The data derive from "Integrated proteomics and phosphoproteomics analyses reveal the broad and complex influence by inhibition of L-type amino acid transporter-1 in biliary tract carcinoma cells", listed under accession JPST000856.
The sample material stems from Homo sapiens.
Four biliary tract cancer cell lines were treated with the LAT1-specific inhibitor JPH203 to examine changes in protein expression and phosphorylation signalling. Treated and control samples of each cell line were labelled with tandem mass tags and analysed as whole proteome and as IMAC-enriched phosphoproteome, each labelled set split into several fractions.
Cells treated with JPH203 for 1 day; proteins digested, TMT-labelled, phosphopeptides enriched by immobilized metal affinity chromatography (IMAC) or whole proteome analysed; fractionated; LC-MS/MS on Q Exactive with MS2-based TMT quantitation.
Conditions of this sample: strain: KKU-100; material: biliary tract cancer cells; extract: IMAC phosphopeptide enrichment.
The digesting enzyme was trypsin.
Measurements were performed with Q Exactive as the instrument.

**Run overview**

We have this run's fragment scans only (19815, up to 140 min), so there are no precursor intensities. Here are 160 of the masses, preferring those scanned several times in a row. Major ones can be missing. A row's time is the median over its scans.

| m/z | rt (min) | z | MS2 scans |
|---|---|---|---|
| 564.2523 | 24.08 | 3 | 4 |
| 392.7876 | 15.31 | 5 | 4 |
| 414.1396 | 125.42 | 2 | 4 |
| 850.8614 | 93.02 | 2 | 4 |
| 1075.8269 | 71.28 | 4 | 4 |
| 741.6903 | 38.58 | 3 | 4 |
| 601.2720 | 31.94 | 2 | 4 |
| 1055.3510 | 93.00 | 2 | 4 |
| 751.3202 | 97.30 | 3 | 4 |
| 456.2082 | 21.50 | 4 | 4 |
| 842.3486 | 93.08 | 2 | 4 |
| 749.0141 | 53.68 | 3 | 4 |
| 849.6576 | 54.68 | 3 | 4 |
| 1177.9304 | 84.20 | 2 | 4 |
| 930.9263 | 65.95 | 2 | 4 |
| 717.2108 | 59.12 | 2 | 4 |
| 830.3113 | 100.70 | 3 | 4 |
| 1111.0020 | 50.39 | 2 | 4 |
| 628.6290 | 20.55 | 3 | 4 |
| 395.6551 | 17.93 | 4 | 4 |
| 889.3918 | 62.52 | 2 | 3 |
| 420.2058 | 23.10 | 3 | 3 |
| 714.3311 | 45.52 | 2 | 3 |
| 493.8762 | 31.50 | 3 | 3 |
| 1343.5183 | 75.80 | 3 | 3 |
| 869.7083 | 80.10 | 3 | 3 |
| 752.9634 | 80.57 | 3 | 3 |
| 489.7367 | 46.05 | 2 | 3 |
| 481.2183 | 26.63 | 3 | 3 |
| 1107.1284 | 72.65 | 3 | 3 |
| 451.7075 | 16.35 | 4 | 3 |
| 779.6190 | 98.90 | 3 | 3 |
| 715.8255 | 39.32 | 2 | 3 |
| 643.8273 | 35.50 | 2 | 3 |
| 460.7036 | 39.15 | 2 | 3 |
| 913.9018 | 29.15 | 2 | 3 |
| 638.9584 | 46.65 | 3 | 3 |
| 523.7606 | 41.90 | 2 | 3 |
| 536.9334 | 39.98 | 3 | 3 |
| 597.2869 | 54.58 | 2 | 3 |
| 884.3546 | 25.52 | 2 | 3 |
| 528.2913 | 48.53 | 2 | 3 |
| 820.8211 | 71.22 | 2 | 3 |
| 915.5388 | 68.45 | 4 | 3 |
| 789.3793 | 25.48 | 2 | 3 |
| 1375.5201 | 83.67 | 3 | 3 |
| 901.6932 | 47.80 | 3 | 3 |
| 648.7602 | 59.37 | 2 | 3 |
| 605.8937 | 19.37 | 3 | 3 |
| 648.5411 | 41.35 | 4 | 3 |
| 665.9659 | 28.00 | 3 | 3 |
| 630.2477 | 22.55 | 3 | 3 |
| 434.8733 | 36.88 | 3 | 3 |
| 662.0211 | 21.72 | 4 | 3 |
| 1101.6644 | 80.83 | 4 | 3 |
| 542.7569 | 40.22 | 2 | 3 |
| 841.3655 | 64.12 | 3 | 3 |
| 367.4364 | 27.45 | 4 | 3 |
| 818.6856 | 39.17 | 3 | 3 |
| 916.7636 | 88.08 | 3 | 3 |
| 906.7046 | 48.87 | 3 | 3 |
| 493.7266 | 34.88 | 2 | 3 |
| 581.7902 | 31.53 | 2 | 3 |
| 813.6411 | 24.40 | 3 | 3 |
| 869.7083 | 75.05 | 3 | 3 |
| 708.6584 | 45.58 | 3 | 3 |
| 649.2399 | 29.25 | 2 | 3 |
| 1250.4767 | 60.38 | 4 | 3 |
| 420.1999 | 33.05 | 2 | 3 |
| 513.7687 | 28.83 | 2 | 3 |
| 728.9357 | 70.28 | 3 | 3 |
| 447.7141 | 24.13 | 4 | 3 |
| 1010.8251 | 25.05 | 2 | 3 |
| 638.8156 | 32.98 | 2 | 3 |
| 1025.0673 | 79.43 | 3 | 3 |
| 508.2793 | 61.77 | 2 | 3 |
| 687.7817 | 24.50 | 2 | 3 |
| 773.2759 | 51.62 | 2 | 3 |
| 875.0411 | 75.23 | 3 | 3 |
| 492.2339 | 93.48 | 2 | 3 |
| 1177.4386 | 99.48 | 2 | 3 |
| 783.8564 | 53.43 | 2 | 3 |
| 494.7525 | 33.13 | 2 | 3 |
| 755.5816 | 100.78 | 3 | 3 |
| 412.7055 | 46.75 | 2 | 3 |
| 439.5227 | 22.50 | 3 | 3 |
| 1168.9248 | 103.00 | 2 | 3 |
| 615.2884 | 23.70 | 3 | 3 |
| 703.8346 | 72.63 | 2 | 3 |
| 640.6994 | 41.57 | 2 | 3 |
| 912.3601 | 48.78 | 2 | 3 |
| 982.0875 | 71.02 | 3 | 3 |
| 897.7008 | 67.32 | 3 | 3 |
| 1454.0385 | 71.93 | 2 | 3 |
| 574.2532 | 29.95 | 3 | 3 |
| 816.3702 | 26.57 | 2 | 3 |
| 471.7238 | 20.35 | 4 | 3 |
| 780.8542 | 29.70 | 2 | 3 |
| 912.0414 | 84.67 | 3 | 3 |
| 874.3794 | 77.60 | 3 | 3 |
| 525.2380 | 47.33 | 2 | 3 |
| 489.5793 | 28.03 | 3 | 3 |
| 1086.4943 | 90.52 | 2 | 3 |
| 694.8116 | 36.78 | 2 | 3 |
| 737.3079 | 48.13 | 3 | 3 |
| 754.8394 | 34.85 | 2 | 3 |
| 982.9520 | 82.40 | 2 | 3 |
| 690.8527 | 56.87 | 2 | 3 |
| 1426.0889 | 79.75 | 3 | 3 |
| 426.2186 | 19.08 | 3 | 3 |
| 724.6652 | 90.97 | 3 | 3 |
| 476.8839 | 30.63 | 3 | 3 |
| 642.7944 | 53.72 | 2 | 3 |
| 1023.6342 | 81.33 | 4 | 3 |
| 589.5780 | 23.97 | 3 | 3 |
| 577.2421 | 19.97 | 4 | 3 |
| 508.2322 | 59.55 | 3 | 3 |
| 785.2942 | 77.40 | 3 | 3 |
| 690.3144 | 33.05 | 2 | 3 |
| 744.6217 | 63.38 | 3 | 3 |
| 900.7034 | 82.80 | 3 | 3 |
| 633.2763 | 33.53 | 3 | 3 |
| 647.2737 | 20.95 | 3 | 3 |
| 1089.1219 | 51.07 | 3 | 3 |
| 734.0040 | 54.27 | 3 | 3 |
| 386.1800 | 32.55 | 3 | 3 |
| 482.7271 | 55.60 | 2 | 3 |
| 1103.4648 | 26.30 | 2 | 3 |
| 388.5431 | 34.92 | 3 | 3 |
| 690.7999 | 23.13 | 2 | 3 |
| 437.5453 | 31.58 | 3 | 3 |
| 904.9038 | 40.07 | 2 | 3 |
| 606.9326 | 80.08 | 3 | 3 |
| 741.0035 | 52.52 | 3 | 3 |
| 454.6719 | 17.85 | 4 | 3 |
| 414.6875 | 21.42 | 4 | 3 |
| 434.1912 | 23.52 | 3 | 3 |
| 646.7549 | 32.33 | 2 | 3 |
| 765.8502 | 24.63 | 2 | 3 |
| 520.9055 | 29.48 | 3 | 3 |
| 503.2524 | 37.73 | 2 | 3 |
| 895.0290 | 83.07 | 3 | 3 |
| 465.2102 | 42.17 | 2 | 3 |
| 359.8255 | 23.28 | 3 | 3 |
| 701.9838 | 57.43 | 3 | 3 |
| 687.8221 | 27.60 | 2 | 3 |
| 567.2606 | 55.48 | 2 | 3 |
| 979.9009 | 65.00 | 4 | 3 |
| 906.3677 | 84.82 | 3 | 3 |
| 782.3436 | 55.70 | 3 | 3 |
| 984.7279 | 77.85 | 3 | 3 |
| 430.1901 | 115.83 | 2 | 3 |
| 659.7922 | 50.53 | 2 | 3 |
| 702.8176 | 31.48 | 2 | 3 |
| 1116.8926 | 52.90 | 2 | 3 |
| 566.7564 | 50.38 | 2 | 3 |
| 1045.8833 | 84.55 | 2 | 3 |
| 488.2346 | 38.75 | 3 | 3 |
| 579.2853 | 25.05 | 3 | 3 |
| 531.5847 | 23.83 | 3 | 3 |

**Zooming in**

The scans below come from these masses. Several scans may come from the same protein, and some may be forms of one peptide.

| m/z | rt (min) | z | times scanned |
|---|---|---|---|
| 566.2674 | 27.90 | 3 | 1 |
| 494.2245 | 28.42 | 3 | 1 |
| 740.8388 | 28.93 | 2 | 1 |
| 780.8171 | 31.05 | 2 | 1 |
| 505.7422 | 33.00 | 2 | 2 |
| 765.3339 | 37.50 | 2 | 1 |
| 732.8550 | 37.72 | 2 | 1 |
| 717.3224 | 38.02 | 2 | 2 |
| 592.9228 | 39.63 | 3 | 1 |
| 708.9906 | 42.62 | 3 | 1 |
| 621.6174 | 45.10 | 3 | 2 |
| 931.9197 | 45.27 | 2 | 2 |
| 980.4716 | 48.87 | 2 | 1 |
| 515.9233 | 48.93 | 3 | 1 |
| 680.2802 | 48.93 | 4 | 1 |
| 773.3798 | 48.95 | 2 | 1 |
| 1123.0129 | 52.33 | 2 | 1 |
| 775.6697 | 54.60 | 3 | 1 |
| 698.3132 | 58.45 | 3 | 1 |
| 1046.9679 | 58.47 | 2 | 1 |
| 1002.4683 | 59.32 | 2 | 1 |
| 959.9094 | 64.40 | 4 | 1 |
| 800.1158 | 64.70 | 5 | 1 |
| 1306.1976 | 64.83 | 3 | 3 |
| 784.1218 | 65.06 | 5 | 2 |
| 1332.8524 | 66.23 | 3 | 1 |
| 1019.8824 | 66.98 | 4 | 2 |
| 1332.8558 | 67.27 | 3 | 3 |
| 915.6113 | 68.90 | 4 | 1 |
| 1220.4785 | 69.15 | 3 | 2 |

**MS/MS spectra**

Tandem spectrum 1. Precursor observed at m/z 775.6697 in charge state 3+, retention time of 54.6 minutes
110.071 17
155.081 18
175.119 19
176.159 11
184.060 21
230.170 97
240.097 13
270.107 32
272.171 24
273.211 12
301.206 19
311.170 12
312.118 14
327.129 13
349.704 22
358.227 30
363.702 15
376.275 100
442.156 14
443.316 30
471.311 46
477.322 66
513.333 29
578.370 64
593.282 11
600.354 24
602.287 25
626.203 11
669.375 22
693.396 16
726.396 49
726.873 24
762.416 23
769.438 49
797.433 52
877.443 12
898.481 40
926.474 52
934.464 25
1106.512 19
Likeliest peptide: [TMT6plex]-AGLES[Phospho]GAEPGDGDS[Phospho]DTTK[TMT6plex] [0.99]
What each peak is: y1 at 376.275, whole tag at 230.170, y2 at 477.322, y3 at 578.370, b7-H3PO4 at 797.433, b8-H3PO4 at 926.474, b6-H3PO4 at 726.396, b3 at 471.311, internal-PGD at 270.107, b2 at 358.227, a3 at 443.316, y10-H3PO4++ at 602.287, y7-H3PO4 at 934.464, b4 at 600.354, y5-H3PO4 at 762.416, b5-H3PO4 at 669.375, y9-H3PO4 at 1106.512, b1 at 301.206, internal-PG at 155.081, y4 at 693.396, internal-PGDGD at 442.156, internal-PGDG at 327.129, a1 at 273.211, y6-H3PO4 at 877.443

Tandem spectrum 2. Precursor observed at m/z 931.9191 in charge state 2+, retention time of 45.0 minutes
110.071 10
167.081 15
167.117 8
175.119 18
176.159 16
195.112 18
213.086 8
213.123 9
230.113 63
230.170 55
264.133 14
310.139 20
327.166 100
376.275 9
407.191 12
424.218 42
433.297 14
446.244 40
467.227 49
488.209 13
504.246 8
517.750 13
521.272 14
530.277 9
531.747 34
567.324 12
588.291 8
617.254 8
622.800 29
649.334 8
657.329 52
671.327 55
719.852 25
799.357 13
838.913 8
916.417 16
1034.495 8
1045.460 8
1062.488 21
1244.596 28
Likeliest peptide: [TMT6plex]-TDSREDEIS[Phospho]PPPPN [0.99]
What each peak is: y3 at 327.166, y2 at 230.113, whole tag at 230.170, b10-H3PO4++ at 671.327, y4 at 424.218, b2 at 446.244, b7++ at 531.747, b9-H3PO4++ at 622.800, b9-H3PO4 at 1244.596, b11-H3PO4++ at 719.852, b7 at 1062.488, y3-NH3 at 310.139, internal-PP at 195.112, b6-NH3 at 916.417, y5 at 521.272, internal-DSRE at 488.209, y4-NH3 at 407.191, y2-NH3 at 213.086, internal-PP-CO at 167.117, b8++ at 588.291, b7-NH3 at 1045.460, y5-NH3 at 504.246, a7 at 1034.495

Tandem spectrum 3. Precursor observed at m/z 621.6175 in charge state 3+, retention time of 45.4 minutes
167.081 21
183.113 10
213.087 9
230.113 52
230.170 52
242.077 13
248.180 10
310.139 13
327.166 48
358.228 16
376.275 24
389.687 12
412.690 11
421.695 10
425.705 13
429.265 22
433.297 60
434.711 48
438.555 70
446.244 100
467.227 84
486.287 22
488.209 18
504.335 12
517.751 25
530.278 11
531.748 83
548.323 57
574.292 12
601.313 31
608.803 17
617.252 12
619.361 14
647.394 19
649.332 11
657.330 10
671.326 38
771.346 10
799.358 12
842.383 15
The same neutral mass as scan 2, at another charge and at about the same time. Shared peaks include scan 2's b2, b7++, y2 and y3.
Likeliest peptide: [TMT6plex]-TDSREDEIS[Phospho]PPPPN [0.90]
What each peak is: b2 at 446.244, b6++ at 467.227, b7++ at 531.748, whole tag at 230.170, y2 at 230.113, y3 at 327.166, b10-H3PO4++ at 671.326, internal-DSRE at 488.209, y3-NH3 at 310.139, y2-NH3 at 213.087

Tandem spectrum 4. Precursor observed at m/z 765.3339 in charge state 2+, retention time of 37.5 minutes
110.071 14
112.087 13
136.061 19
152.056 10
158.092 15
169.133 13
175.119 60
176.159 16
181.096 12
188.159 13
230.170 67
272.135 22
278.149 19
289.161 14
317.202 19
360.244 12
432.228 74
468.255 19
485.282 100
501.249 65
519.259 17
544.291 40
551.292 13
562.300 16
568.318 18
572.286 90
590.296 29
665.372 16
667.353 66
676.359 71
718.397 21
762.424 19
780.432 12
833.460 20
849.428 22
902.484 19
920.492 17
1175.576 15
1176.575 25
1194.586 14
Likeliest peptide: [TMT6plex]-SDS[Phospho]APPT[Phospho]PVNR [0.99]
What each peak is: y4 at 485.282, b4-H3PO4 at 572.286, b2 at 432.228, whole tag at 230.170, b3-H3PO4 at 501.249, y1 at 175.119, y2-NH3 at 272.135, y8-H3PO4 at 833.460, y7-H3PO4 at 762.424, y4-NH3 at 468.255, b1 at 317.202, y5-H3PO4 at 568.318, y6-H3PO4 at 665.372, y1-NH3 at 158.092, y2 at 289.161, Imm-R-NH3 at 112.087

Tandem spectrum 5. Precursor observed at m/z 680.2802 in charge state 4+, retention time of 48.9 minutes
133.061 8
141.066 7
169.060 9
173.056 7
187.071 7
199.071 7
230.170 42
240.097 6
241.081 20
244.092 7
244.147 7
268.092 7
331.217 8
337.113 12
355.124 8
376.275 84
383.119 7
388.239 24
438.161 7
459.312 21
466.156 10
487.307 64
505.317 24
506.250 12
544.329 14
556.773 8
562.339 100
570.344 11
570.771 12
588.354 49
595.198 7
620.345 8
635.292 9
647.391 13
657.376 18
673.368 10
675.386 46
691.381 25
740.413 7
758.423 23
Likeliest peptide: [TMT6plex]-TGVTSTS[Phospho]DS[Phospho]EEEGDDQEGEK[TMT6plex] [0.45]; [TMT6plex]-TGVTST[Phospho]SDS[Phospho]EEEGDDQEGEK[TMT6plex] [0.20]; [TMT6plex]-TGVTST[Phospho]S[Phospho]DSEEEGDDQEGEK[TMT6plex] [0.15]
The fragments leave the site open.
What each peak is, assuming the first: y3 at 562.339, y1 at 376.275, b3 at 487.307, b4 at 588.354, b5 at 675.386, whole tag at 230.170, y4 at 691.381, y2 at 505.317, b2 at 388.239, b6-H2O at 758.423, a3 at 459.312, b5-H2O at 657.376, y3-H2O at 544.329, a5 at 647.391, b4-H2O at 570.344, y4-H2O at 673.368, internal-EG-H2O at 169.060, b1 at 331.217, internal-EG at 187.071, internal-DQ at 244.092, internal-GD at 173.056

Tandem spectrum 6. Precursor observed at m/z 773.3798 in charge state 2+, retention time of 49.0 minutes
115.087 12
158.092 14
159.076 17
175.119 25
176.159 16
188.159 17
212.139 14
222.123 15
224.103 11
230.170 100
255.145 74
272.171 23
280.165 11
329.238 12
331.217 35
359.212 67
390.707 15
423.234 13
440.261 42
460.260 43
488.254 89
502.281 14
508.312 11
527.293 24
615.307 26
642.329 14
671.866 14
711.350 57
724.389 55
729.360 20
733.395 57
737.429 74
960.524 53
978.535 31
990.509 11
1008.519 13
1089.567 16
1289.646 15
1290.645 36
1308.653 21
Likeliest peptide: [TMT6plex]-EEPGS[Phospho]PLSPAPR [0.99]
What each peak is: whole tag at 230.170, b2 at 488.254, y7 at 737.429, y2-NH3 at 255.145, b1 at 359.212, b5-H3PO4 at 711.350, precursor-H3PO4++ at 724.389, y10-H3PO4 at 960.524, a2 at 460.260, y4 at 440.261, a1 at 331.217, y1 at 175.119, y5 at 527.293, y2 at 272.171, y11-H3PO4 at 1089.567, y1-NH3 at 158.092, b4 at 642.329, y4-NH3 at 423.234, b8-H3PO4 at 1008.519

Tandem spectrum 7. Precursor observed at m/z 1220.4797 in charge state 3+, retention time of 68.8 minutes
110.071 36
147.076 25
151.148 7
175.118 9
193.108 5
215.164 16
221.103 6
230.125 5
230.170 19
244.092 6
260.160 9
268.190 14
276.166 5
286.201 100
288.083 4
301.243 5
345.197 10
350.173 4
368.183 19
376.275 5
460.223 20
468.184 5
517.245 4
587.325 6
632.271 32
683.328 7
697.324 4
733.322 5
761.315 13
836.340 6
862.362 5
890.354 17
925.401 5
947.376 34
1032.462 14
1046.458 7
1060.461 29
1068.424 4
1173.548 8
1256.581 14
Likeliest peptide: [TMT6plex]-DDGDEEGLLT[Phospho]HSEEELEHS[Phospho]QDTDADDGALQ [0.35]; [TMT6plex]-DDGDEEGLLT[Phospho]HSEEELEHSQDT[Phospho]DADDGALQ [0.25]; [TMT6plex]-DDGDEEGLLT[Phospho]HS[Phospho]EEELEHSQDTDADDGALQ [0.15]; [TMT6plex]-DDGDEEGLLTHS[Phospho]EEELEHS[Phospho]QDTDADDGALQ [0.05]
The fragments leave the site open.
What each peak is, assuming the first: Imm-H at 110.071, b7 at 947.376, b4 at 632.271, b8 at 1060.461, y1 at 147.076, b2 at 460.223, whole tag at 230.170, b6 at 890.354, b10-H3PO4 at 1256.581, a8 at 1032.462, b5 at 761.315, b1 at 345.197, y2 at 260.160, b9 at 1173.548, internal-QD at 244.092, a6 at 862.362, a5 at 733.322, b3 at 517.245, b11-H3PO4++ at 697.324, internal-DGD at 288.083

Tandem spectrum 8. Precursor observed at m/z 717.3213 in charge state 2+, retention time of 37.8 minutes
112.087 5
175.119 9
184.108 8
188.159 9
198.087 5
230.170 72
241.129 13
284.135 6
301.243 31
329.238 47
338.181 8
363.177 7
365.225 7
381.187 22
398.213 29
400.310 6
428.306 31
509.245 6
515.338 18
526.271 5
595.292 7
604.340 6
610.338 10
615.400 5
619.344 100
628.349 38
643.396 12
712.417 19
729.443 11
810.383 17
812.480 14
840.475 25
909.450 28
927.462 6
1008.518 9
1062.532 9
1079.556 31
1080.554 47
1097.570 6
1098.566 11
Likeliest peptide: [TMT6plex]-VVSQS[Phospho]QPGS[Phospho]R [0.99]
What each peak is: whole tag at 230.170, b1 at 329.238, a1 at 301.243, b2 at 428.306, y4-H3PO4 at 398.213, b6-H3PO4 at 840.475, b5-H3PO4 at 712.417, b3 at 515.338, b4 at 643.396, y1 at 175.119, a2 at 400.310, y5-H3PO4 at 526.271, Imm-R-NH3 at 112.087, a4 at 615.400

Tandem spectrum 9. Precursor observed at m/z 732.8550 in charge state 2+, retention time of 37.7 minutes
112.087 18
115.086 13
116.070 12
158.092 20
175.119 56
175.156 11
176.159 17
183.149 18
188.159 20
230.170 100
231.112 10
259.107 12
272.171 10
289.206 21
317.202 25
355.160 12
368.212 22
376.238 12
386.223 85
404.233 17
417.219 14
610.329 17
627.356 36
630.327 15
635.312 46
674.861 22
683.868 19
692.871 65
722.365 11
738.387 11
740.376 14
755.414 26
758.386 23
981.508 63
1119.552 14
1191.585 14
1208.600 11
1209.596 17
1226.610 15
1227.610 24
Likeliest peptide: [TMT6plex]-SS[Phospho]PEQPIGQGR [0.99]
What each peak is: whole tag at 230.170, b2-H3PO4 at 386.223, y9 at 981.508, y1 at 175.119, y6 at 627.356, y7 at 755.414, b1 at 317.202, a1 at 289.206, y1-NH3 at 158.092, precursor-H3PO4++ at 683.868, Imm-R-NH3 at 112.087, y6-NH3 at 610.329, y4 at 417.219, b5-H3PO4 at 740.376, internal-PEQ at 355.160, y7-NH3 at 738.387

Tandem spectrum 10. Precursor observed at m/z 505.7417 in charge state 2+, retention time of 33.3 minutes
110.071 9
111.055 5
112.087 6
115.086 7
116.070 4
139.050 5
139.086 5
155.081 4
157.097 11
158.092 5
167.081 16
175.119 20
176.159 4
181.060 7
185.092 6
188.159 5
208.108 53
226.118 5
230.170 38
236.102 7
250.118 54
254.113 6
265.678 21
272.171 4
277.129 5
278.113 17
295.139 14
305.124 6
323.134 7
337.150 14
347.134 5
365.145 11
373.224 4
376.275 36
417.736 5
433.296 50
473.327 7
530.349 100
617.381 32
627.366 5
Likeliest peptide: [Acetyl]-SS[Phospho]PSPGK[TMT6plex] [0.85]; [Acetyl]-S[Phospho]SPSPGK[TMT6plex] [0.10]
The fragments leave the site open.
What each peak is, assuming the first: y3 at 530.349, y2 at 433.296, whole tag at 230.170, y1 at 376.275, y4 at 617.381

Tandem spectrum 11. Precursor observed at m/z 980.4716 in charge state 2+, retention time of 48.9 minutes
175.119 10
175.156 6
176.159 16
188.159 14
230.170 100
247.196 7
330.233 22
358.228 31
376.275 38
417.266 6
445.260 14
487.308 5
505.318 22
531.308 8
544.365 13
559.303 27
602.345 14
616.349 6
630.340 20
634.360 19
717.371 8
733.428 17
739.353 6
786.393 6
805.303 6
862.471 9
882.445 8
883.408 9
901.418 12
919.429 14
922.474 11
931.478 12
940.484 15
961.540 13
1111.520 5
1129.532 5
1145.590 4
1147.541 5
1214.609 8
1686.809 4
Likeliest peptide: [TMT6plex]-QSNASS[Phospho]DVEVEEK[TMT6plex] [0.98]
What each peak is: whole tag at 230.170, y1 at 376.275, b1 at 358.228, b3 at 559.303, y2 at 505.318, a1 at 330.233, b4 at 630.340, y3 at 634.360, y4 at 733.428, b2 at 445.260, a4 at 602.345, y6 at 961.540, b7-H3PO4 at 901.418, precursor-H3PO4++ at 931.478, y5 at 862.471, b5 at 717.371, a3 at 531.308, y3-H2O at 616.349, a2 at 417.266, b6-H3PO4 at 786.393, y2-H2O at 487.308, b9-H3PO4 at 1129.532, y8-H3PO4 at 1145.590

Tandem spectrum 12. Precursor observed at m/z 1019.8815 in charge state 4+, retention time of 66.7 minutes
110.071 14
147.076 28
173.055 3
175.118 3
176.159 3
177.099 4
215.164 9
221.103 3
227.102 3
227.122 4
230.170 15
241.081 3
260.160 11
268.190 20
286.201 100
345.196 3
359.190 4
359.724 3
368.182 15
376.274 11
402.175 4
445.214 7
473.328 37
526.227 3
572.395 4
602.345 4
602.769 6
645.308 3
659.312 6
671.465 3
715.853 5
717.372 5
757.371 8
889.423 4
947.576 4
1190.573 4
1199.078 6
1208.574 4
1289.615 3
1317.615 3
Likeliest peptide: [TMT6plex]-TRDDGDEEGLLT[Phospho]HS[Phospho]EEELEHS[Phospho]QDT[Phospho]DADDGALQ [0.85]
What each peak is: y1 at 147.076, whole tag at 230.170, Imm-H at 110.071, y2 at 260.160, b5-NH3 at 757.371, b6++ at 445.214, b9++ at 602.769, b10++ at 659.312, b11++ at 715.853, b4 at 717.372, b4++ at 359.190, b6 at 889.423, b3 at 602.345, b10 at 1317.615, a10 at 1289.615

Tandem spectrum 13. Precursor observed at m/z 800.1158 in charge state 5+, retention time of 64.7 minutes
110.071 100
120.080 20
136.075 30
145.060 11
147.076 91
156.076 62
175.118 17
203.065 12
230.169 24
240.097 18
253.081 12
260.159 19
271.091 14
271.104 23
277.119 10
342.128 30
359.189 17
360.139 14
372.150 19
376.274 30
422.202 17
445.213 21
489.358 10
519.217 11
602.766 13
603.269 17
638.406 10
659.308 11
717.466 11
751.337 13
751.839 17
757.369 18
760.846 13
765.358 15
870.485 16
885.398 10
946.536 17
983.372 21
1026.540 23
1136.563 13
Likeliest peptide: [TMT6plex]-TRDDGDEEGLLT[Phospho]HS[Phospho]EEELEHS[Phospho]QDTDADDGALQ [0.25]; [TMT6plex]-TRDDGDEEGLLT[Phospho]HSEEELEHS[Phospho]QDT[Phospho]DADDGALQ [0.15]; [TMT6plex]-TRDDGDEEGLLT[Phospho]HS[Phospho]EEELEHSQDT[Phospho]DADDGALQ [0.15]
The fragments leave the site open.
What each peak is, assuming the first: Imm-H at 110.071, y1 at 147.076, whole tag at 230.169, b6++ at 445.213, y2 at 260.159, b5-NH3 at 757.369, b9++ isotope at 603.269, b4++ at 359.189, b9++ at 602.766, b10++ at 659.308

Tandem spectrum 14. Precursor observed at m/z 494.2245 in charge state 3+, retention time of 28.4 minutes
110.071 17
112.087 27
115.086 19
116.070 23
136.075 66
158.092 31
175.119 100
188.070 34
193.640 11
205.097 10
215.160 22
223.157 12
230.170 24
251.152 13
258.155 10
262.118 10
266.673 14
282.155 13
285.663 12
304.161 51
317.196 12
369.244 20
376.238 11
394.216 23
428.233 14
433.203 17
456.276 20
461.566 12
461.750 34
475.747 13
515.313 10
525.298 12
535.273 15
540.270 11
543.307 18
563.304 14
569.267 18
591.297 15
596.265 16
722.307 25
Likeliest peptide: [TMT6plex]-RSSTGS[Phospho]YEER [0.90]
What each peak is: y1 at 175.119, Imm-Y at 136.075, y2 at 304.161, y1-NH3 at 158.092, Imm-R-NH3 at 112.087, y6-H3PO4 at 722.307, whole tag at 230.170, b6-H3PO4++ at 394.216, b2-NH3 at 456.276, b3-NH3 at 543.307, y3 at 433.203, y4 at 596.265, b7-H3PO4++ at 475.747, precursor-H3PO4+++ at 461.566, b8-H3PO4++ at 540.270, b1++ at 193.640

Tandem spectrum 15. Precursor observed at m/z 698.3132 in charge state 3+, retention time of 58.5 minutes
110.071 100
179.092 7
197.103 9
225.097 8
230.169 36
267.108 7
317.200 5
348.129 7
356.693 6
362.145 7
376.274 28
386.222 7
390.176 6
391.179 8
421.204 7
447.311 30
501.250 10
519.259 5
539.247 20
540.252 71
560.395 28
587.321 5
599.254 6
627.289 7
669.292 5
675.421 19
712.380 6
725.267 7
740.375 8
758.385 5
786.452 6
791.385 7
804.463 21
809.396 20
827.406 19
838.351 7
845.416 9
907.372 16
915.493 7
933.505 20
Likeliest peptide: [TMT6plex]-SS[Phospho]DGS[Phospho]LSHEEDLAK[TMT6plex] [0.40]; [TMT6plex]-SS[Phospho]DGSLS[Phospho]HEEDLAK[TMT6plex] [0.35]; [TMT6plex]-SSDGS[Phospho]LS[Phospho]HEEDLAK[TMT6plex] [0.20]
The fragments leave the site open.
What each peak is, assuming the first: Imm-H at 110.071, whole tag at 230.169, y2 at 447.311, y3 at 560.395, y1 at 376.274, y5 at 804.463, y6 at 933.505, y4 at 675.421, b3-H3PO4 at 501.250, internal-SH-CO at 197.103, internal-SH at 225.097, b2-H3PO4 at 386.222, y6-H2O at 915.493, b5-H3PO4 at 725.267, internal-HE at 267.108, b6-H3PO4 at 838.351, y5-H2O at 786.452, b1 at 317.200

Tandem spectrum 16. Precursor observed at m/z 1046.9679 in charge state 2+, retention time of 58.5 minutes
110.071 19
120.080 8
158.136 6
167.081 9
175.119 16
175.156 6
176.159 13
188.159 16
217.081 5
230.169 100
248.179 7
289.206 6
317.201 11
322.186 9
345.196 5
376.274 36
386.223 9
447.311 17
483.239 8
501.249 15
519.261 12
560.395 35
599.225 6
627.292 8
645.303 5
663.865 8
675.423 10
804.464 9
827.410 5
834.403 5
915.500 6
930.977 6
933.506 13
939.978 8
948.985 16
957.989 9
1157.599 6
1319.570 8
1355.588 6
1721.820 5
Likeliest peptide: [TMT6plex]-SS[Phospho]DGS[Phospho]LSHEEDLAK[TMT6plex] [0.40]; [TMT6plex]-SS[Phospho]DGSLS[Phospho]HEEDLAK[TMT6plex] [0.30]; [TMT6plex]-SSDGS[Phospho]LS[Phospho]HEEDLAK[TMT6plex] [0.25]
The fragments leave the site open.
What each peak is, assuming the first: whole tag at 230.169, y1 at 376.274, y3 at 560.395, Imm-H at 110.071, y2 at 447.311, b3-H3PO4 at 501.249, y6 at 933.506, b1 at 317.201, y4 at 675.423, y5 at 804.464, b2-H3PO4 at 386.223, y6-H2O at 915.500, b3 at 599.225, y8 at 1157.599, a1 at 289.206

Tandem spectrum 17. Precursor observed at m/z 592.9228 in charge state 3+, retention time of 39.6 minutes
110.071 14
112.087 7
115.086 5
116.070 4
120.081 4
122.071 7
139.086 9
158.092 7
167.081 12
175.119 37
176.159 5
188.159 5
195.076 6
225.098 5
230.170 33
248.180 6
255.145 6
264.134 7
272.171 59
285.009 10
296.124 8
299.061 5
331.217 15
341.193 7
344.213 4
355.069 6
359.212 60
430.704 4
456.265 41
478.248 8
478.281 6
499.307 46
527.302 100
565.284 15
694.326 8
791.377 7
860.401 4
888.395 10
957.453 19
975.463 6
Likeliest peptide: [TMT6plex]-EPAPPS[Phospho]PESHS[Phospho]PR [0.98]
What each peak is: b3 at 527.302, b1 at 359.212, y2 at 272.171, a3 at 499.307, b2 at 456.265, y1 at 175.119, whole tag at 230.170, y5-H3PO4 at 565.284, a1 at 331.217, Imm-H at 110.071, y6-H3PO4 at 694.326, y4-H3PO4 at 478.248, Imm-R-NH3 at 112.087, y3-H3PO4 at 341.193, y1-NH3 at 158.092, y7-H3PO4 at 791.377, y2-NH3 at 255.145, internal-SH at 225.098

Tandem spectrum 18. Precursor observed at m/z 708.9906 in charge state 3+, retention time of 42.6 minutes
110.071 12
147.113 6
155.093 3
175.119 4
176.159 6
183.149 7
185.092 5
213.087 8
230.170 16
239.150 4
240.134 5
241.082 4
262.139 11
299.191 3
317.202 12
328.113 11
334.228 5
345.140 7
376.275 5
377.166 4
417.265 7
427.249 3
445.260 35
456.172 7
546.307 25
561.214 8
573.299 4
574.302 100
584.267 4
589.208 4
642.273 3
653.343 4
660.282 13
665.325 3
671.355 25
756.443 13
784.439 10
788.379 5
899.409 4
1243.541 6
Likeliest peptide: unassigned

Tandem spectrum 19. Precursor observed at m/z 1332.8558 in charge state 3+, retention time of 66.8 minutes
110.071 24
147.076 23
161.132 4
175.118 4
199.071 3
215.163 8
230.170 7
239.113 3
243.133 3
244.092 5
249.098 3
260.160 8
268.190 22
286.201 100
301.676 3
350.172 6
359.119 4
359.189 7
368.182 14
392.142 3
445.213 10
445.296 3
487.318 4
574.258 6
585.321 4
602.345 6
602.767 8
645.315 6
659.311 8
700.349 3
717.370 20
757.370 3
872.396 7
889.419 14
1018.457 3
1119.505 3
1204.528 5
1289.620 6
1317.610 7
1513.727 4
Likeliest peptide: [TMT6plex]-TRDDGDEEGLLT[Phospho]HSEEELEHS[Phospho]QDT[Phospho]DADDGALQ [0.35]; [TMT6plex]-TRDDGDEEGLLT[Phospho]HS[Phospho]EEELEHS[Phospho]QDTDADDGALQ [0.25]; [TMT6plex]-TRDDGDEEGLLT[Phospho]HS[Phospho]EEELEHSQDT[Phospho]DADDGALQ [0.20]
The fragments leave the site open.
What each peak is, assuming the first: Imm-H at 110.071, y1 at 147.076, b4 at 717.370, b6 at 889.419, b6++ at 445.213, b9++ at 602.767, b10++ at 659.311, y2 at 260.160, whole tag at 230.170, b10 at 1317.610, b6-NH3 at 872.396, b4++ at 359.189, b3 at 602.345, b8++ at 574.258, a10 at 1289.620, internal-QD at 244.092, b9 at 1204.528, b12-H3PO4 at 1513.727, b2 at 487.318, b3-NH3 at 585.321, internal-ADDG at 359.119, b4-NH3 at 700.349, y2-NH3 at 243.133, b3++ at 301.676, b5-NH3 at 757.370, b7 at 1018.457

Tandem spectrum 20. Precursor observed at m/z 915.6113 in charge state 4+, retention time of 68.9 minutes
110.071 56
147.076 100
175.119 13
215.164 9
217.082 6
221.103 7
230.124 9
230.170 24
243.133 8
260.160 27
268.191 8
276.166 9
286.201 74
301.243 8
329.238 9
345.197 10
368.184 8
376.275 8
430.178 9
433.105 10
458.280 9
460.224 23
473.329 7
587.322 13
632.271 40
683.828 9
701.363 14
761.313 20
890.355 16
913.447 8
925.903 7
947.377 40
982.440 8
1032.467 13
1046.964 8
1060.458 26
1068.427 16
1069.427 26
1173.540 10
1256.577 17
Likeliest peptide: [TMT6plex]-DDGDEEGLLTHS[Phospho]EEELEHS[Phospho]QDTDADDGALQ [0.20]; [TMT6plex]-DDGDEEGLLT[Phospho]HSEEELEHS[Phospho]QDTDADDGALQ [0.15]; [TMT6plex]-DDGDEEGLLT[Phospho]HS[Phospho]EEELEHSQDTDADDGALQ [0.15]; [TMT6plex]-DDGDEEGLLTHS[Phospho]EEELEHSQDT[Phospho]DADDGALQ [0.15]
The fragments leave the site open.
What each peak is, assuming the first: y1 at 147.076, Imm-H at 110.071, b7 at 947.377, b4 at 632.271, y2 at 260.160, b8 at 1060.458, whole tag at 230.170, b2 at 460.224, b5 at 761.313, b10-H2O at 1256.577, b6 at 890.355, a8 at 1032.467, b1 at 345.197, b9 at 1173.540, y2-NH3 at 243.133, internal-DT at 217.082

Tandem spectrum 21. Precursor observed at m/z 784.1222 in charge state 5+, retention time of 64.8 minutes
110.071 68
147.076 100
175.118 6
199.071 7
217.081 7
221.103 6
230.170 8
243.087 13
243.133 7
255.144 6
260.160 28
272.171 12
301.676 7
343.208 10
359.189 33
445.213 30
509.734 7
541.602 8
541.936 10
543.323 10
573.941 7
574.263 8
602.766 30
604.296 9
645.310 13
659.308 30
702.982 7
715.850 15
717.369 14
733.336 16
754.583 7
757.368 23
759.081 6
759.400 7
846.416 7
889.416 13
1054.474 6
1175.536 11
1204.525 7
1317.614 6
Likeliest peptide: [TMT6plex]-TRDDGDEEGLLT[Phospho]HSEEELEHS[Phospho]QDTDADDGALQ [0.30]; [TMT6plex]-TRDDGDEEGLLT[Phospho]HS[Phospho]EEELEHSQDTDADDGALQ [0.25]; [TMT6plex]-TRDDGDEEGLLT[Phospho]HSEEELEHSQDT[Phospho]DADDGALQ [0.20]; [TMT6plex]-TRDDGDEEGLLTHS[Phospho]EEELEHS[Phospho]QDTDADDGALQ [0.05]
The fragments leave the site open.
What each peak is, assuming the first: y1 at 147.076, Imm-H at 110.071, b4++ at 359.189, b6++ at 445.213, b10++ at 659.308, b9++ at 602.766, y2 at 260.160, b5-NH3 at 757.368, b11++ at 715.850, b4 at 717.369, b6 at 889.416, whole tag at 230.170, b3++ at 301.676, b9 at 1204.525, internal-SE-H2O at 199.071, b7++ at 509.734, internal-SE at 217.081, y2-NH3 at 243.133, b10 at 1317.614

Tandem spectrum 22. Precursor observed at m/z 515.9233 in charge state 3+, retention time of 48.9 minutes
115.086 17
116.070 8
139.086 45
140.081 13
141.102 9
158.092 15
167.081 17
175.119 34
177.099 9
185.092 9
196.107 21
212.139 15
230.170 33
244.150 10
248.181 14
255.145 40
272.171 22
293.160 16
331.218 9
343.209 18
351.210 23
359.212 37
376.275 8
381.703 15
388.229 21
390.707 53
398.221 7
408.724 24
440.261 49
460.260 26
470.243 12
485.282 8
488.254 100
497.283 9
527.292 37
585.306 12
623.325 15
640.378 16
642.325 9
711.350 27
The same neutral mass as scan 6, in a different charge state and at about the same time. Shared peaks include that scan's b1, b2, b4, y1, y2, y4 and y5.
Likeliest peptide: [TMT6plex]-EEPGS[Phospho]PLSPAPR [0.99]
What each peak is: b2 at 488.254, y4 at 440.261, y2-NH3 at 255.145, b1 at 359.212, y5 at 527.292, y1 at 175.119, whole tag at 230.170, b5-H3PO4 at 711.350, a2 at 460.260, y2 at 272.171, y3 at 343.209, internal-SP-H2O at 167.081, y6 at 640.378, y1-NH3 at 158.092, b2-H2O at 470.243, b3 at 585.306, internal-SP at 185.092, a1 at 331.218, b4 at 642.325

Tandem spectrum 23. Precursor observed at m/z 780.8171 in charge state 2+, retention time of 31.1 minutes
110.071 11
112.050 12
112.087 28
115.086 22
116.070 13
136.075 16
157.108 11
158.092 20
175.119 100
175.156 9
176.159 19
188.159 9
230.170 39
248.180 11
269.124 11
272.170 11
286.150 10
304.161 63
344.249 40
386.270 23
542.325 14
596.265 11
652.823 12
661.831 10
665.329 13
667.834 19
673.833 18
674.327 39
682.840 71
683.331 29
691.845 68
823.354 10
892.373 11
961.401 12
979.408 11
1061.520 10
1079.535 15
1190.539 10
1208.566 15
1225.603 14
Relative to scan 14, this peptide measures about 79.97 Da heavier. The peaks in common include scan 14's y1, y2 and y4.
Likeliest peptide: [TMT6plex]-RSS[Phospho]TGS[Phospho]YEER [0.55]; [TMT6plex]-RS[Phospho]STGS[Phospho]YEER [0.20]; [TMT6plex]-RSS[Phospho]T[Phospho]GSYEER [0.15]; [TMT6plex]-RS[Phospho]ST[Phospho]GSYEER [0.05]
The fragments leave the site open.
What each peak is, assuming the first: y1 at 175.119, y2 at 304.161, whole tag at 230.170, Imm-R-NH3 at 112.087, b1 at 386.270, y1-NH3 at 158.092, Imm-Y at 136.075, b3-H3PO4 at 542.325, y1-H2O at 157.108, y4 at 596.265, y7-H3PO4 at 823.354, y2-H2O at 286.150

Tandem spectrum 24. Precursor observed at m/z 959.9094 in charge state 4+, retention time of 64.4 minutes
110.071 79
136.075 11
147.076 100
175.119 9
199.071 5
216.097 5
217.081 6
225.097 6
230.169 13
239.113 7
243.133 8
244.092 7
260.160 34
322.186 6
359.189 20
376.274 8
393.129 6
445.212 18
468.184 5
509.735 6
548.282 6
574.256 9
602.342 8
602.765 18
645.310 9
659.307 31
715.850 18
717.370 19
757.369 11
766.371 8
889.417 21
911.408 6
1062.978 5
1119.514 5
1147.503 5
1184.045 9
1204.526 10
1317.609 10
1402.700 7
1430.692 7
Against scan 12, this peptide measures about 239.89 Da lighter. The peaks in common include that scan's b6, b6++, b9++, b10, b10++, b11++, y1 and y2.
Likeliest peptide: [TMT6plex]-TRDDGDEEGLLTHS[Phospho]EEELEHSQDTDADDGALQ [0.60]; [TMT6plex]-TRDDGDEEGLLT[Phospho]HSEEELEHSQDTDADDGALQ [0.25]
The fragments leave the site open.
What each peak is, assuming the first: y1 at 147.076, Imm-H at 110.071, y2 at 260.160, b10++ at 659.307, b6 at 889.417, b4++ at 359.189, b4 at 717.370, b9++ at 602.765, b6++ at 445.212, b11++ at 715.850, whole tag at 230.169, b5-NH3 at 757.369, b10 at 1317.609, b9 at 1204.526, b19-H3PO4++ at 1184.045, b8++ at 574.256, b3 at 602.342, b12++ at 766.371, y2-NH3 at 243.133, internal-QD at 244.092, internal-TH at 239.113, b11 at 1430.692, a11 at 1402.700, b7++ at 509.735, internal-DT at 217.081, internal-HS at 225.097, internal-DT-H2O at 199.071, internal-SQ at 216.097, b8 at 1147.503, internal-HSQD at 468.184, b17-H3PO4++ at 1062.978, b18-H3PO4++ at 1119.514

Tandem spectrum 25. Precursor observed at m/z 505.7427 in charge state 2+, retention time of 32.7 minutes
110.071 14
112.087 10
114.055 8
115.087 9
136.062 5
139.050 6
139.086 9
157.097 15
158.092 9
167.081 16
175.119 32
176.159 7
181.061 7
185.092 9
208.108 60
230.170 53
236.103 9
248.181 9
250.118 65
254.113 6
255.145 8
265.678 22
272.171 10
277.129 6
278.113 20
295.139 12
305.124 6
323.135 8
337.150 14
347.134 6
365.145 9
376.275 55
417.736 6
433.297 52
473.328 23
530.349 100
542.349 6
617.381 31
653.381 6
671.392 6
The same precursor as scan 10. The peaks in common include that scan's y1, y2, y3 and y4.
Likeliest peptide: [Acetyl]-SS[Phospho]PSPGK[TMT6plex] [0.85]; [Acetyl]-S[Phospho]SPSPGK[TMT6plex] [0.10]
The fragments leave the site open.
What each peak is, assuming the first: y3 at 530.349, y1 at 376.275, whole tag at 230.170, y2 at 433.297, y4 at 617.381

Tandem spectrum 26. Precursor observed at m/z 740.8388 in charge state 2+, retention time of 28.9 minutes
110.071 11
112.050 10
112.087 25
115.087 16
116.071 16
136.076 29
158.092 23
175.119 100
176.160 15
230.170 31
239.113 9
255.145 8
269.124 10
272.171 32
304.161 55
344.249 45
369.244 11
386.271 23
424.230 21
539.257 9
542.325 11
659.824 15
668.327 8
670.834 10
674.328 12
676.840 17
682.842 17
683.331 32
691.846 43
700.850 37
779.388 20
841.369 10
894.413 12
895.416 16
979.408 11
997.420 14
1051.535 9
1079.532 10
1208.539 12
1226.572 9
Likeliest peptide: [TMT6plex]-RSS[Phospho]TGSYEER [0.65]; [TMT6plex]-RS[Phospho]STGSYEER [0.20]
The fragments leave the site open.
What each peak is, assuming the first: y1 at 175.119, y2 at 304.161, precursor-H3PO4++ at 691.846, whole tag at 230.170, Imm-Y at 136.076, Imm-R-NH3 at 112.087, b1 at 386.271, y1-NH3 at 158.092, y9-H3PO4 at 997.420, b3-H3PO4 at 542.325, y7 at 841.369, b8-H3PO4 at 1079.532

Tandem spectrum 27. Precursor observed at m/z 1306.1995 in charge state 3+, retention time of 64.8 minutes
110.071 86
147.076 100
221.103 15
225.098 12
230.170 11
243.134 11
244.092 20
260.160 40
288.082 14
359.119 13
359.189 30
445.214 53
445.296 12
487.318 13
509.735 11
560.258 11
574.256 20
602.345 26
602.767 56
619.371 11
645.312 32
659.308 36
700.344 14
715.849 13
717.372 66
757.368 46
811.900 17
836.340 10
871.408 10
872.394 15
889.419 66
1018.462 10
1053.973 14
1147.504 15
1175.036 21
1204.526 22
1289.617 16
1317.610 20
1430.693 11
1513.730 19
Likeliest peptide: [TMT6plex]-TRDDGDEEGLLT[Phospho]HSEEELEHS[Phospho]QDTDADDGALQ [0.35]; [TMT6plex]-TRDDGDEEGLLT[Phospho]HSEEELEHSQDT[Phospho]DADDGALQ [0.30]; [TMT6plex]-TRDDGDEEGLLT[Phospho]HS[Phospho]EEELEHSQDTDADDGALQ [0.20]
The fragments leave the site open.
What each peak is, assuming the first: y1 at 147.076, Imm-H at 110.071, b6 at 889.419, b4 at 717.372, b9++ at 602.767, b6++ at 445.214, b5-NH3 at 757.368, y2 at 260.160, b10++ at 659.308, b4++ at 359.189, b3 at 602.345, b9 at 1204.526, internal-QD at 244.092, b8++ at 574.256, b10 at 1317.610, b12-H3PO4 at 1513.730, a10 at 1289.617, b6-NH3 at 872.394, b8 at 1147.504, internal-DDG at 288.082, b4-NH3 at 700.344, b11++ at 715.849, internal-ADDG at 359.119, b2 at 487.318, internal-HS at 225.098, b11 at 1430.693, whole tag at 230.170, y2-NH3 at 243.134, b7++ at 509.735, b6-H2O at 871.408, b7 at 1018.462

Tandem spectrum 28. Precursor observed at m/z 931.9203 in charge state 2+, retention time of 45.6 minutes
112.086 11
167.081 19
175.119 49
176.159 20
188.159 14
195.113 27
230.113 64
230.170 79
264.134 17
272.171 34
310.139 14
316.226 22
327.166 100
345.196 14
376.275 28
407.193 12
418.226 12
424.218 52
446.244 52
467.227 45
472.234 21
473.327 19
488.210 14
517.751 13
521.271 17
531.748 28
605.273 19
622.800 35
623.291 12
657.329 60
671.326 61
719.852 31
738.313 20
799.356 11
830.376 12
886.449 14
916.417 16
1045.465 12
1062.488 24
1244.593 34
The same precursor as scan 2. Recurring here: scan 2's b2, b7, b7++, y2, y3, y4 and y5.
Likeliest peptide: [TMT6plex]-TDSREDEIS[Phospho]PPPPN [0.90]
What each peak is: y3 at 327.166, whole tag at 230.170, y2 at 230.113, b10-H3PO4++ at 671.326, b2 at 446.244, y4 at 424.218, b9-H3PO4++ at 622.800, b9-H3PO4 at 1244.593, b11-H3PO4++ at 719.852, b7++ at 531.748, internal-PP at 195.113, b7 at 1062.488, y5 at 521.271, b6-NH3 at 916.417, y3-NH3 at 310.139, internal-DSRE at 488.210, y4-NH3 at 407.193, b7-NH3 at 1045.465, Imm-R-NH3 at 112.086

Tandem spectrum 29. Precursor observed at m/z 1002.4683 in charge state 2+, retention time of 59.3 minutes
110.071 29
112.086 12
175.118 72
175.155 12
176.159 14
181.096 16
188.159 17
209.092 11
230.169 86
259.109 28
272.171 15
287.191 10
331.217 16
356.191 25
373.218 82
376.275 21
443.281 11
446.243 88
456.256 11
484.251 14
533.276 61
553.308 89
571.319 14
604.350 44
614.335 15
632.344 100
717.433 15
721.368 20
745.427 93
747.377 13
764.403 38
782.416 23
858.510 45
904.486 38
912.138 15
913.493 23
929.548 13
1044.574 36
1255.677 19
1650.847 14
Likeliest peptide: [TMT6plex]-TDSVIIADQT[Phospho]PT[Phospho]PTR [0.99]
What each peak is: b4 at 632.344, b5 at 745.427, y5-H3PO4 at 553.308, b2 at 446.243, whole tag at 230.169, y3 at 373.218, y1 at 175.118, b3 at 533.276, b6 at 858.510, a4 at 604.350, b8 at 1044.574, y3-NH3 at 356.191, b10-H3PO4 at 1255.677, b1 at 331.217, b4-H2O at 614.335, a5 at 717.433, b7 at 929.548, Imm-R-NH3 at 112.086, y4-H3PO4 at 456.256

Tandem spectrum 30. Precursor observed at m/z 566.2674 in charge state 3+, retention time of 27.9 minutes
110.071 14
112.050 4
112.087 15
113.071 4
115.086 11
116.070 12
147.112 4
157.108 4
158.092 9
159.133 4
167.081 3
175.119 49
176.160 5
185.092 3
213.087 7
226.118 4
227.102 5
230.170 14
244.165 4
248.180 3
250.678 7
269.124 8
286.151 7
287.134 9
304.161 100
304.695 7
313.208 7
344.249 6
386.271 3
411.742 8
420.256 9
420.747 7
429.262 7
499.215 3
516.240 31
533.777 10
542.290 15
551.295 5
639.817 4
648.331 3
Likeliest peptide: [TMT6plex]-RRT[Phospho]VDEDPDER [0.99]
What each peak is: y2 at 304.161, y1 at 175.119, y4 at 516.240, b7-H3PO4++ at 542.290, Imm-R-NH3 at 112.087, whole tag at 230.170, y2-NH3 at 287.134, b5-H3PO4++ at 420.256, y1-NH3 at 158.092, b3-H3PO4++ at 313.208, y2-H2O at 286.151, internal-DP at 213.087, y1-H2O at 157.108, b9-H3PO4++ at 648.331, y4-NH3 at 499.215, b1 at 386.271, internal-DP-CO at 185.092

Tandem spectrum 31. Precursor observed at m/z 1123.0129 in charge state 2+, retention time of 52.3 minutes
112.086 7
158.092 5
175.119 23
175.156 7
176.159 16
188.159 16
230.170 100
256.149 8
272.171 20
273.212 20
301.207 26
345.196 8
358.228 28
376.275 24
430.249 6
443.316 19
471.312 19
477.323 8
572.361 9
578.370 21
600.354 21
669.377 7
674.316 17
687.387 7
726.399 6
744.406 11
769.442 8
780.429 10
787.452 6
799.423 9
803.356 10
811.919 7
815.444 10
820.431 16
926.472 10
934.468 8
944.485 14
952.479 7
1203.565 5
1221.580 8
Relative to scan 1, the neutral mass is about 79.98 Da lighter. The peaks in common include scan 1's b1, b2, b3, b4, y1, y2 and y3.
Likeliest peptide: [TMT6plex]-AGLESGAEPGDGDS[Phospho]DTTK[TMT6plex] [0.98]
What each peak is: whole tag at 230.170, b2 at 358.228, b1 at 301.207, y1 at 376.275, b4 at 600.354, y3 at 578.370, a1 at 273.212, a3 at 443.316, b3 at 471.312, b8 at 944.485, b6 at 744.406, b8-H2O at 926.472, b7 at 815.444, a4 at 572.361, y7-H3PO4 at 934.468, y2 at 477.323, b5 at 687.387, b5-H2O at 669.377, b6-H2O at 726.399, a7 at 787.452, y10-H3PO4 at 1203.565

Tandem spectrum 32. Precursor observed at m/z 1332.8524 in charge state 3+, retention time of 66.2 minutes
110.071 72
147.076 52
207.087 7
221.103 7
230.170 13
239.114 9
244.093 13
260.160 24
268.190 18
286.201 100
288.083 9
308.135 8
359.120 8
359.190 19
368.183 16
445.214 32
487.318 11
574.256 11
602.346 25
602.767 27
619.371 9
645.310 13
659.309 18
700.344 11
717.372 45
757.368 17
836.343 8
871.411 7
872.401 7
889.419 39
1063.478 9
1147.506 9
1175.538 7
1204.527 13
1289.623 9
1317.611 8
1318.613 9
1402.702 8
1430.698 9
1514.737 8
Likeliest peptide: [TMT6plex]-TRDDGDEEGLLT[Phospho]HS[Phospho]EEELEHS[Phospho]QDTDADDGALQ [0.35]; [TMT6plex]-TRDDGDEEGLLT[Phospho]HSEEELEHS[Phospho]QDT[Phospho]DADDGALQ [0.30]; [TMT6plex]-TRDDGDEEGLLT[Phospho]HS[Phospho]EEELEHSQDT[Phospho]DADDGALQ [0.25]
The fragments leave the site open.
What each peak is, assuming the first: Imm-H at 110.071, y1 at 147.076, b4 at 717.372, b6 at 889.419, b6++ at 445.214, b9++ at 602.767, b3 at 602.346, y2 at 260.160, b4++ at 359.190, b10++ at 659.309, b5-NH3 at 757.368, b9 at 1204.527, whole tag at 230.170, internal-QD at 244.093, b4-NH3 at 700.344, b8++ at 574.256, b2 at 487.318, internal-DDG at 288.083, b8 at 1147.506, b11 at 1430.698, b10 isotope at 1318.613, a10 at 1289.623, b10 at 1317.611, internal-ADDG at 359.120, a11 at 1402.702, b6-H2O at 871.411, b6-NH3 at 872.401

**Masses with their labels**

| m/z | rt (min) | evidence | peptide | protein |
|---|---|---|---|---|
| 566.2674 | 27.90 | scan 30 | [TMT6plex]-RRT[Phospho]VDEDPDER | ATF7 |
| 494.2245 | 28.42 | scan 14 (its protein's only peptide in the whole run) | [TMT6plex]-RSSTGS[Phospho]YEER | FEZ2 (rests on one peptide) |
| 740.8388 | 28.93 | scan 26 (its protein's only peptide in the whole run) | [TMT6plex]-RSS[Phospho]TGSYEER (site uncertain) | FEZ2 (rests on one peptide) |
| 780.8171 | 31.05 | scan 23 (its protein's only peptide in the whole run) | [TMT6plex]-RSS[Phospho]TGS[Phospho]YEER (site uncertain) | FEZ2 (rests on one peptide) |
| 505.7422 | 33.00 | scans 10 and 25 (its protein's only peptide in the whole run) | [Acetyl]-SS[Phospho]PSPGK[TMT6plex] (site uncertain) | UBE2H (rests on one peptide) |
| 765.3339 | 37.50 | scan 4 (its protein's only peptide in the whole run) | [TMT6plex]-SDS[Phospho]APPT[Phospho]PVNR | RALGAPB (rests on one peptide) |
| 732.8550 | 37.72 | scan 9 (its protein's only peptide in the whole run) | [TMT6plex]-SS[Phospho]PEQPIGQGR | INTS1 (rests on one peptide) |
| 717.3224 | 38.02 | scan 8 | [TMT6plex]-VVSQS[Phospho]QPGS[Phospho]R | a variant or close relative of CLASP1 |
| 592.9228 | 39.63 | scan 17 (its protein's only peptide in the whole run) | [TMT6plex]-EPAPPS[Phospho]PESHS[Phospho]PR | ACBD4 (rests on one peptide) |
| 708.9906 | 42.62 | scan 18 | unknown | - |
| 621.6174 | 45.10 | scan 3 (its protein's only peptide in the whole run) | [TMT6plex]-TDSREDEIS[Phospho]PPPPN | PRKAR1A (rests on one peptide) |
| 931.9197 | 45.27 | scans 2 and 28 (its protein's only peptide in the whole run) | [TMT6plex]-TDSREDEIS[Phospho]PPPPN | PRKAR1A (rests on one peptide) |
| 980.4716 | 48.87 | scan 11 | [TMT6plex]-QSNASS[Phospho]DVEVEEK[TMT6plex] | PSIP1 |
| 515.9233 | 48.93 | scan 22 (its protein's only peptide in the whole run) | [TMT6plex]-EEPGS[Phospho]PLSPAPR | MRFAP1L2 (rests on one peptide) |
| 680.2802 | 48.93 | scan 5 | [TMT6plex]-TGVTSTS[Phospho]DS[Phospho]EEEGDDQEGEK[TMT6plex] (site uncertain) | PSIP1 |
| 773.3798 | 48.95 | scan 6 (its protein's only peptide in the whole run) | [TMT6plex]-EEPGS[Phospho]PLSPAPR | MRFAP1L2 (rests on one peptide) |
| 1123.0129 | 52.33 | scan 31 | [TMT6plex]-AGLESGAEPGDGDS[Phospho]DTTK[TMT6plex] | DKC1 |
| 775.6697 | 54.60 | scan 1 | [TMT6plex]-AGLES[Phospho]GAEPGDGDS[Phospho]DTTK[TMT6plex] | DKC1 |
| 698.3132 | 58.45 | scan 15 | [TMT6plex]-SS[Phospho]DGS[Phospho]LSHEEDLAK[TMT6plex] (site uncertain) | PPFIA1 |
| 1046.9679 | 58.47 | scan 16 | [TMT6plex]-SS[Phospho]DGS[Phospho]LSHEEDLAK[TMT6plex] (site uncertain) | PPFIA1 |
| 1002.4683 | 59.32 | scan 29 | [TMT6plex]-TDSVIIADQT[Phospho]PT[Phospho]PTR | ATF7 |
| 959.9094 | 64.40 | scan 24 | [TMT6plex]-TRDDGDEEGLLTHS[Phospho]EEELEHSQDTDADDGALQ (site uncertain) | RALY |
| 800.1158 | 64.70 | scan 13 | [TMT6plex]-TRDDGDEEGLLT[Phospho]HS[Phospho]EEELEHS[Phospho]QDTDADDGALQ (only a guess) | RALY, if the peptide is right |
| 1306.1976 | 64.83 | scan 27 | [TMT6plex]-TRDDGDEEGLLT[Phospho]HSEEELEHS[Phospho]QDTDADDGALQ (site uncertain) | RALY |
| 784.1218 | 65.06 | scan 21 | [TMT6plex]-TRDDGDEEGLLT[Phospho]HSEEELEHS[Phospho]QDTDADDGALQ (only a guess) | RALY, if the peptide is right |
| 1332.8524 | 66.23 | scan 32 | [TMT6plex]-TRDDGDEEGLLT[Phospho]HS[Phospho]EEELEHS[Phospho]QDTDADDGALQ (site uncertain) | RALY |
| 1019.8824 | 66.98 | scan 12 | [TMT6plex]-TRDDGDEEGLLT[Phospho]HS[Phospho]EEELEHS[Phospho]QDT[Phospho]DADDGALQ | RALY |
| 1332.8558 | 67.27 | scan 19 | [TMT6plex]-TRDDGDEEGLLT[Phospho]HSEEELEHS[Phospho]QDT[Phospho]DADDGALQ (site uncertain) | RALY |
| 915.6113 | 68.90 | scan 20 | [TMT6plex]-DDGDEEGLLTHS[Phospho]EEELEHS[Phospho]QDTDADDGALQ (only a guess) | RALY, if the peptide is right |
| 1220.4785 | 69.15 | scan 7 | [TMT6plex]-DDGDEEGLLT[Phospho]HSEEELEHS[Phospho]QDTDADDGALQ (site uncertain) | RALY |

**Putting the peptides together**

- Scans 5 and 11: 2 peptides of PC4 and SFRS1-interacting protein (PSIP1, O75475). These scans cover residues 101-113 and 267-286 of its 530 residues.
- Scans 7, 12, 19, 24, 27 and 32: 2 peptides of RNA-binding protein Raly (RALY, Q9UKM9). These scans cover residues 275-306 of its 306 residues. Scans 13, 20 and 21 may belong here too.
- Scans 29 and 30: 2 peptides of Cyclic AMP-dependent transcription factor ATF-7 (ATF7, P17544). These scans cover residues 42-56 and 324-334 of its 483 residues.